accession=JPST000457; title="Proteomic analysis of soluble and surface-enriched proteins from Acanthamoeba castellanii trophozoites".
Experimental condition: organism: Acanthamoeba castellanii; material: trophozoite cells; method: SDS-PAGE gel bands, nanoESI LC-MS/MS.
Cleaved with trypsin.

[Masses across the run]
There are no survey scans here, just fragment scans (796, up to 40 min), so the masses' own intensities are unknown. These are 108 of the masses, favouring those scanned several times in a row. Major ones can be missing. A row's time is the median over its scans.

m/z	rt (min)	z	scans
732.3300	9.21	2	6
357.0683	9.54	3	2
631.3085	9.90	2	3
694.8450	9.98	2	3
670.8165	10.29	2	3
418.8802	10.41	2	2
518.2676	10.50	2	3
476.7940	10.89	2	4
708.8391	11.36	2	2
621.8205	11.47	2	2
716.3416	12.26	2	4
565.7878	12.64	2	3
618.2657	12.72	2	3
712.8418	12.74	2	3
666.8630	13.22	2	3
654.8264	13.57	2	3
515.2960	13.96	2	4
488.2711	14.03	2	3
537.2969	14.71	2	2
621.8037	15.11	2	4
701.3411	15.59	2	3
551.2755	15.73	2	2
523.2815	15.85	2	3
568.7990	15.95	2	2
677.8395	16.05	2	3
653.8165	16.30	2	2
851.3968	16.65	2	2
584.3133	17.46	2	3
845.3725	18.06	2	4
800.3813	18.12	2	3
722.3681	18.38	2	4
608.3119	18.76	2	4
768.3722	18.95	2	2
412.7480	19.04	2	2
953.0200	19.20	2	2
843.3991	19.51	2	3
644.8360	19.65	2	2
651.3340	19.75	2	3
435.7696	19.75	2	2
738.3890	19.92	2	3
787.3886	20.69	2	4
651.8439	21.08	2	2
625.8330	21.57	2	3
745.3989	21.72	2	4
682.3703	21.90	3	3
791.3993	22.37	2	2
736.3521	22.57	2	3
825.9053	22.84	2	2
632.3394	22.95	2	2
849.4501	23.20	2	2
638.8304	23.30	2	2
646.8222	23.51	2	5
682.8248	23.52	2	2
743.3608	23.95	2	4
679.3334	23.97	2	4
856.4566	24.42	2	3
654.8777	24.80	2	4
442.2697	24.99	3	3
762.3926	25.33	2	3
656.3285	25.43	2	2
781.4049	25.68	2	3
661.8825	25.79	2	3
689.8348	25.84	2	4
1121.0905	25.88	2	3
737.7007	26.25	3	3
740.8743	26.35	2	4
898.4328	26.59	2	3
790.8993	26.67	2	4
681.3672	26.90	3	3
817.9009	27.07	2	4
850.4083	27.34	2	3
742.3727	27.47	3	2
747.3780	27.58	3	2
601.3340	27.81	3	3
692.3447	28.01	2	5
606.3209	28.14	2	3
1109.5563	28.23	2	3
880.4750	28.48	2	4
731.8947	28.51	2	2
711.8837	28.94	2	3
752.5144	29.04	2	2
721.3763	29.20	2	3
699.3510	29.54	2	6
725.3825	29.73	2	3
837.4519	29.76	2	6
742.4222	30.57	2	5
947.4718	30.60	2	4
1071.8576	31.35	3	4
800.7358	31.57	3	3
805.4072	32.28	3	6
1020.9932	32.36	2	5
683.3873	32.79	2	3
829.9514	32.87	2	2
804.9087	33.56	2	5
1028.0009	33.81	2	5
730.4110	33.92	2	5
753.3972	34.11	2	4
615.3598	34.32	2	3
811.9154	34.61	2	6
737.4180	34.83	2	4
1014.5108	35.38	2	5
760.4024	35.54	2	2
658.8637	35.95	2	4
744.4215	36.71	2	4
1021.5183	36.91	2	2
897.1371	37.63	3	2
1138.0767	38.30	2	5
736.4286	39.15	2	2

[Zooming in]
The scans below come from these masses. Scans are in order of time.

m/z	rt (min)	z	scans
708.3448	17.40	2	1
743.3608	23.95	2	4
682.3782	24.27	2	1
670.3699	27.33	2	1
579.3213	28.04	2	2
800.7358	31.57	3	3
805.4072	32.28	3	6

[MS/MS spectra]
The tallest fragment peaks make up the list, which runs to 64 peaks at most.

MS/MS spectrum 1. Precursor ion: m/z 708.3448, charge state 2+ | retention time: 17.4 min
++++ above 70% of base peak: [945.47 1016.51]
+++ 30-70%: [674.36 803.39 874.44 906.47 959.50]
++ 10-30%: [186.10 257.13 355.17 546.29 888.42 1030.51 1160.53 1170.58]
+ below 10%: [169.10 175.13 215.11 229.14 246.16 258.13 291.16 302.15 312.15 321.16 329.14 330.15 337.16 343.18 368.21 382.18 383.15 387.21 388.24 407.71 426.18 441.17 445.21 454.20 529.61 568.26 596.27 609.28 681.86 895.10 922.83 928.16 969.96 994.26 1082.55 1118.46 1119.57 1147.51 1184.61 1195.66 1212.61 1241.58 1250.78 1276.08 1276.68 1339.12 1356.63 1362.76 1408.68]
Peak identities: {"246.16": "y2", "546.29": "y5", "674.36": "y6", "803.39": "y7", "874.44": "y8", "945.47": "y9", "1170.58": "b12", "1241.58": "b13", "1184.61": "y11-H2O", "454.20": "b5-NH3", "596.27": "b7-NH3"}
Call: AAAEQAAEQATQAR, 0.99

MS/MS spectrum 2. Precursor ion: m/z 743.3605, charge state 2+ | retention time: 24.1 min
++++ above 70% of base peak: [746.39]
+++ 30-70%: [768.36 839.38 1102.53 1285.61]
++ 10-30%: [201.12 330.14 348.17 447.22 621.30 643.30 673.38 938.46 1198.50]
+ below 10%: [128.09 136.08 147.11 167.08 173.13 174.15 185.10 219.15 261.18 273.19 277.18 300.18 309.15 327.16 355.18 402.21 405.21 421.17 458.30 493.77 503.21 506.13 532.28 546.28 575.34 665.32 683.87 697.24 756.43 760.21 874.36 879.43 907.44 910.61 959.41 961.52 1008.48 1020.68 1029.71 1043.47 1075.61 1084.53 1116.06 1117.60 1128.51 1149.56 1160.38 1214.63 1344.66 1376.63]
Peak identities: {"405.21": "y3", "621.30": "y5", "768.36": "y6", "839.38": "y7", "938.46": "y8", "1285.61": "y11", "643.30": "y11++", "201.12": "b2", "503.21": "y4-NH3", "1084.53": "y9-NH3", "173.13": "a2", "167.08": "int. PS-H2O", "185.10": "int. PS", "447.22": "int. PSYV"}
Call: VTPSYVAFTDTER, 0.60 or VTPSYVAFTDSE(me)R, 0.20

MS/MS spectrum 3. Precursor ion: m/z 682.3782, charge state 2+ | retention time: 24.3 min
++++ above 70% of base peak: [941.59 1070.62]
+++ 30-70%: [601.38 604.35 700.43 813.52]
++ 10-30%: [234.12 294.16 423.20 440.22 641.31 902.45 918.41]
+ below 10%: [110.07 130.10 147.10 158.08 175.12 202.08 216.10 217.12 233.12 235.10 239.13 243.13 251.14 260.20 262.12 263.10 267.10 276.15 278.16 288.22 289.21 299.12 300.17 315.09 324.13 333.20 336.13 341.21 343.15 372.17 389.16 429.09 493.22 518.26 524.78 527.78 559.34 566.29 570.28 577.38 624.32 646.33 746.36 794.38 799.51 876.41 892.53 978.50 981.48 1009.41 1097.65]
Peak identities: {"175.12": "y1", "601.38": "y5", "700.43": "y6", "813.52": "y7", "941.59": "y8", "1070.62": "y9", "604.35": "y10++", "294.16": "b3", "423.20": "b4", "276.15": "b3-H2O", "646.33": "b6-H2O", "746.36": "b7-NH3", "324.13": "int. GHE"}
Call: VGHEQLVGE(me)IIR, 0.85

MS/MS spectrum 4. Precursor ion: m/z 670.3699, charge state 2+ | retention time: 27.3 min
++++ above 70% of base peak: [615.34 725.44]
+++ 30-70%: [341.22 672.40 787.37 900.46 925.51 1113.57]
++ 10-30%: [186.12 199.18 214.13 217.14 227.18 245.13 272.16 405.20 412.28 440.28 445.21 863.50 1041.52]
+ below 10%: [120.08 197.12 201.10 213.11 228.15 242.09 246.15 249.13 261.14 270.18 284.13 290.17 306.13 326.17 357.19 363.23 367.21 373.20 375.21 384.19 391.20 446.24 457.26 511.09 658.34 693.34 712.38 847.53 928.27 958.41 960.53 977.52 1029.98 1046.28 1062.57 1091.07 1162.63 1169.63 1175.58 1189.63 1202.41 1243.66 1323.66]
Peak identities: {"290.17": "y2", "405.20": "y3", "615.34": "y5", "787.37": "y7", "900.46": "y8", "1113.57": "y10", "227.18": "b2", "341.22": "b3", "440.28": "b4", "725.44": "b7", "272.16": "y2-H2O", "199.18": "a2", "270.18": "int. VIG", "326.17": "int. DPI"}
Call: IINVIGDPIDE(me)K, 0.85

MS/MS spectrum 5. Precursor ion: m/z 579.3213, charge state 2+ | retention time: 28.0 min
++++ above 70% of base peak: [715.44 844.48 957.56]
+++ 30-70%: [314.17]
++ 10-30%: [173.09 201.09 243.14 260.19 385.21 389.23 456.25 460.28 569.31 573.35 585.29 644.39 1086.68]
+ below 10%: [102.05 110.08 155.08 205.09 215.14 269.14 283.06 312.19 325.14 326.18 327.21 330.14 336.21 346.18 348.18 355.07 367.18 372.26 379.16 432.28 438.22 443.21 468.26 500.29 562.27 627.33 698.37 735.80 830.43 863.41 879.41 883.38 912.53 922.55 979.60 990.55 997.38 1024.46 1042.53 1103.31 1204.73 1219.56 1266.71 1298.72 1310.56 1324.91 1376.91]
Peak identities: {"260.19": "y2", "389.23": "y3", "460.28": "y4", "573.35": "y5", "644.39": "y6", "715.44": "y7", "844.48": "y8", "957.56": "y9", "201.09": "b2", "314.17": "b3", "443.21": "b4", "585.29": "b6", "698.37": "b7", "173.09": "a2", "327.21": "int. AALA", "385.21": "int. LEAA"}
Call: AELEAALAELK, 0.95

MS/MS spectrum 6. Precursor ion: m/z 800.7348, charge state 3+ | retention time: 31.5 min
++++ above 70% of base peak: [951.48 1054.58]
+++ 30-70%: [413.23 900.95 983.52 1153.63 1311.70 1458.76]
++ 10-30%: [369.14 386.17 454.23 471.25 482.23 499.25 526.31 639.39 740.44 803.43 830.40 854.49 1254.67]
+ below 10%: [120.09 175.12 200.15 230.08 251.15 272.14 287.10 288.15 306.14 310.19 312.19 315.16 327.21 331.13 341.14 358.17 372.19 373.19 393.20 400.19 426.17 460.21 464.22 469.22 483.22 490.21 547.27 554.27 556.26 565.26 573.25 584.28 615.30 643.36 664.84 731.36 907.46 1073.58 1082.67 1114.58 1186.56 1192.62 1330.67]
Peak identities: {"175.12": "y1", "312.19": "y2", "413.23": "y3", "526.31": "y4", "639.39": "y5", "740.44": "y6", "854.49": "y7", "983.52": "y8", "1054.58": "y9", "1153.63": "y10", "1254.67": "y11", "1311.70": "y12", "1458.76": "y13", "900.95": "y17++", "951.48": "y18++", "386.17": "b4", "499.25": "b5", "369.14": "b4-NH3", "482.23": "b5-NH3", "358.17": "a4", "471.25": "a5", "230.08": "int. DN", "287.10": "int. GDN", "306.14": "int. FGT", "331.13": "int. TGGD", "400.19": "int. GDNI"}
Call: VGDNITGGDIFGTVAENTLITHR, 0.99

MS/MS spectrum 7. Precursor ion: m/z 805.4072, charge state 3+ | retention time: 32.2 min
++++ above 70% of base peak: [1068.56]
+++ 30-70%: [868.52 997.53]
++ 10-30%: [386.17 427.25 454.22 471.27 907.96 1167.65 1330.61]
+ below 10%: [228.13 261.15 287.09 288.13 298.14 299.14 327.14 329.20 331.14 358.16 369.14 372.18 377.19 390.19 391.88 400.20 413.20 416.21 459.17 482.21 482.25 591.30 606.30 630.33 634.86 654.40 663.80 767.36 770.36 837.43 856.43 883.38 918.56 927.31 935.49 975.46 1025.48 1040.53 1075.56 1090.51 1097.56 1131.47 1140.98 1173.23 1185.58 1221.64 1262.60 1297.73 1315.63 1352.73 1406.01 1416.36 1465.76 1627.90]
Peak identities: {"427.25": "y3", "868.52": "y7", "997.53": "y8", "1068.56": "y9", "1167.65": "y10", "634.86": "y11++", "907.96": "y17++", "386.17": "b4", "369.14": "b4-NH3", "482.21": "b5-NH3"}
Call: VGDNITGGDIFGTVAENTLITHR(me), 0.35

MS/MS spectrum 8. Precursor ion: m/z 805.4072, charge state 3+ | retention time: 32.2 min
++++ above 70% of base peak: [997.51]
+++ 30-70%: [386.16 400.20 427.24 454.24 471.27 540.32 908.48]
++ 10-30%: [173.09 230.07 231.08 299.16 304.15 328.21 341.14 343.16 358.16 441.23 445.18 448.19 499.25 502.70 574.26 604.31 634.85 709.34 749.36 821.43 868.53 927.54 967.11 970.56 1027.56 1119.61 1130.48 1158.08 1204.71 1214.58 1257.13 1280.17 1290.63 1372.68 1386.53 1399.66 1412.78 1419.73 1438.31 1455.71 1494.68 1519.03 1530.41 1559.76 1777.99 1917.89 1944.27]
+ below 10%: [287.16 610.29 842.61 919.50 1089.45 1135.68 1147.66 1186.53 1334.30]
Peak identities: {"427.24": "y3", "540.32": "y4", "634.85": "y11++", "1158.08": "y22++", "386.16": "b4", "499.25": "b5", "1399.66": "b15-H2O", "343.16": "int. DNI"}
Call: VGDNITGGDIFGTVAENTLITHR(me), 0.40

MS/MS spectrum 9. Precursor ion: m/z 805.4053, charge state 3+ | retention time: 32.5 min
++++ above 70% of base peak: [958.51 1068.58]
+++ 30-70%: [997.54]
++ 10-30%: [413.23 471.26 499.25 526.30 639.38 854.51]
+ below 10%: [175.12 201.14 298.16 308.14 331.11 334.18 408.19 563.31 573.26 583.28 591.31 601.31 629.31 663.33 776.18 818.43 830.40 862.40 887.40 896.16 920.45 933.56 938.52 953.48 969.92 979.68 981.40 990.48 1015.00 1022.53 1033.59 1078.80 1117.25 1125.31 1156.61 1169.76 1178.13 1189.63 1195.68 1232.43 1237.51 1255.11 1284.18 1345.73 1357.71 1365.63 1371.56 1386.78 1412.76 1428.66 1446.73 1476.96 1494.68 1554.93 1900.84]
Peak identities: {"175.12": "y1", "413.23": "y3", "526.30": "y4", "639.38": "y5", "854.51": "y7", "997.54": "y8", "1068.58": "y9", "958.51": "y18++", "1015.00": "y19++", "499.25": "b5", "583.28": "b6-NH3", "471.26": "a5"}
Call: VGDNITGGDIFGTVAE(me)NTLITHR, 0.40

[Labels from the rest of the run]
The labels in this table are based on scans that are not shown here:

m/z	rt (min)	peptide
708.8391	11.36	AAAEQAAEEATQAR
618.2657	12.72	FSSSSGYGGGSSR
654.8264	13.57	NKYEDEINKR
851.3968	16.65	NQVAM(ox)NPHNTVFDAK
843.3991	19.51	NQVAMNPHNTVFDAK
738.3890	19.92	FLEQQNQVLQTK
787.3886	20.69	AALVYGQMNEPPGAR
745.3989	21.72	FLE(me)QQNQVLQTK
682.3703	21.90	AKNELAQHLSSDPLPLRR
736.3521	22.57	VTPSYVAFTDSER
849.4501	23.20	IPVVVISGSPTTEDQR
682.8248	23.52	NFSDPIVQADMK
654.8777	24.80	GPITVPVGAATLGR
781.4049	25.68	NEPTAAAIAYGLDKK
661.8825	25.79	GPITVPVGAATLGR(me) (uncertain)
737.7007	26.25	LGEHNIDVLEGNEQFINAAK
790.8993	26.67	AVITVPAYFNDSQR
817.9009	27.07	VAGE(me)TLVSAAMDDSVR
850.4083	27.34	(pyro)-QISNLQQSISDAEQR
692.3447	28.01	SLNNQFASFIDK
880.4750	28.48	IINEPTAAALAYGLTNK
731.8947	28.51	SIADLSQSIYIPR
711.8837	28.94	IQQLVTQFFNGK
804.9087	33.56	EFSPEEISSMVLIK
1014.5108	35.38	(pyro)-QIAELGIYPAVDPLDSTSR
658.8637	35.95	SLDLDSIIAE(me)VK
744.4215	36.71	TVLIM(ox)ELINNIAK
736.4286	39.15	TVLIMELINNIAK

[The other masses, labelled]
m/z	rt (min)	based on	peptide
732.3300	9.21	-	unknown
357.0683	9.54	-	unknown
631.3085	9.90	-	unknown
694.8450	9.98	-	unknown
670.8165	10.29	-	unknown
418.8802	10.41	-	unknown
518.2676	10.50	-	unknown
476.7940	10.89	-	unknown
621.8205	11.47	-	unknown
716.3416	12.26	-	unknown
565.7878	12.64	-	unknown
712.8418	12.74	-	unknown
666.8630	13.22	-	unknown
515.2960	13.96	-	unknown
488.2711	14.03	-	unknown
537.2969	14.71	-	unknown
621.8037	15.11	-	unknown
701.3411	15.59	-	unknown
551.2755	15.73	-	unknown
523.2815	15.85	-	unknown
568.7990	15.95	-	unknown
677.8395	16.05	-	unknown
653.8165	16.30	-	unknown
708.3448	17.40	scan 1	AAAEQAAEQATQAR
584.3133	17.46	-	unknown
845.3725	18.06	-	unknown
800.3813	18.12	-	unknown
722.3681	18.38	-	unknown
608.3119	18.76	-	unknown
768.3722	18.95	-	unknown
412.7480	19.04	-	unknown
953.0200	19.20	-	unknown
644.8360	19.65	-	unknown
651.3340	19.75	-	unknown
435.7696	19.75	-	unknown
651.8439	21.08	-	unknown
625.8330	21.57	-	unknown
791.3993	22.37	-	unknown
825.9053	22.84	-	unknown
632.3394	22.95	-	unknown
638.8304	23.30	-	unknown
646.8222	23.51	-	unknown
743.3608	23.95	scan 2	VTPSYVAFTDTER (uncertain)
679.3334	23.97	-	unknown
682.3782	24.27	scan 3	VGHEQLVGE(me)IIR
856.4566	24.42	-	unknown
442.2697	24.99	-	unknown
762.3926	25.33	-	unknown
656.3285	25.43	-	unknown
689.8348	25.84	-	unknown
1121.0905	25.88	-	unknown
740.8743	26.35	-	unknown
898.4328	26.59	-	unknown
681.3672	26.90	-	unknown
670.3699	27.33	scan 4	IINVIGDPIDE(me)K
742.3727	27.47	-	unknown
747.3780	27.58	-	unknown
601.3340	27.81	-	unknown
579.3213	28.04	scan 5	AELEAALAELK
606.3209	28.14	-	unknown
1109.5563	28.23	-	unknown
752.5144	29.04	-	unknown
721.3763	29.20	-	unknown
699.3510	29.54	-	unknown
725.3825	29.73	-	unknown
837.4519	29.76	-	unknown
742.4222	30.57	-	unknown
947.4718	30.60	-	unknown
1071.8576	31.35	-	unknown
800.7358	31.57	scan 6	VGDNITGGDIFGTVAENTLITHR
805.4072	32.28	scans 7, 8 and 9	VGDNITGGDIFGTVAE(me)NTLITHR (only a guess)
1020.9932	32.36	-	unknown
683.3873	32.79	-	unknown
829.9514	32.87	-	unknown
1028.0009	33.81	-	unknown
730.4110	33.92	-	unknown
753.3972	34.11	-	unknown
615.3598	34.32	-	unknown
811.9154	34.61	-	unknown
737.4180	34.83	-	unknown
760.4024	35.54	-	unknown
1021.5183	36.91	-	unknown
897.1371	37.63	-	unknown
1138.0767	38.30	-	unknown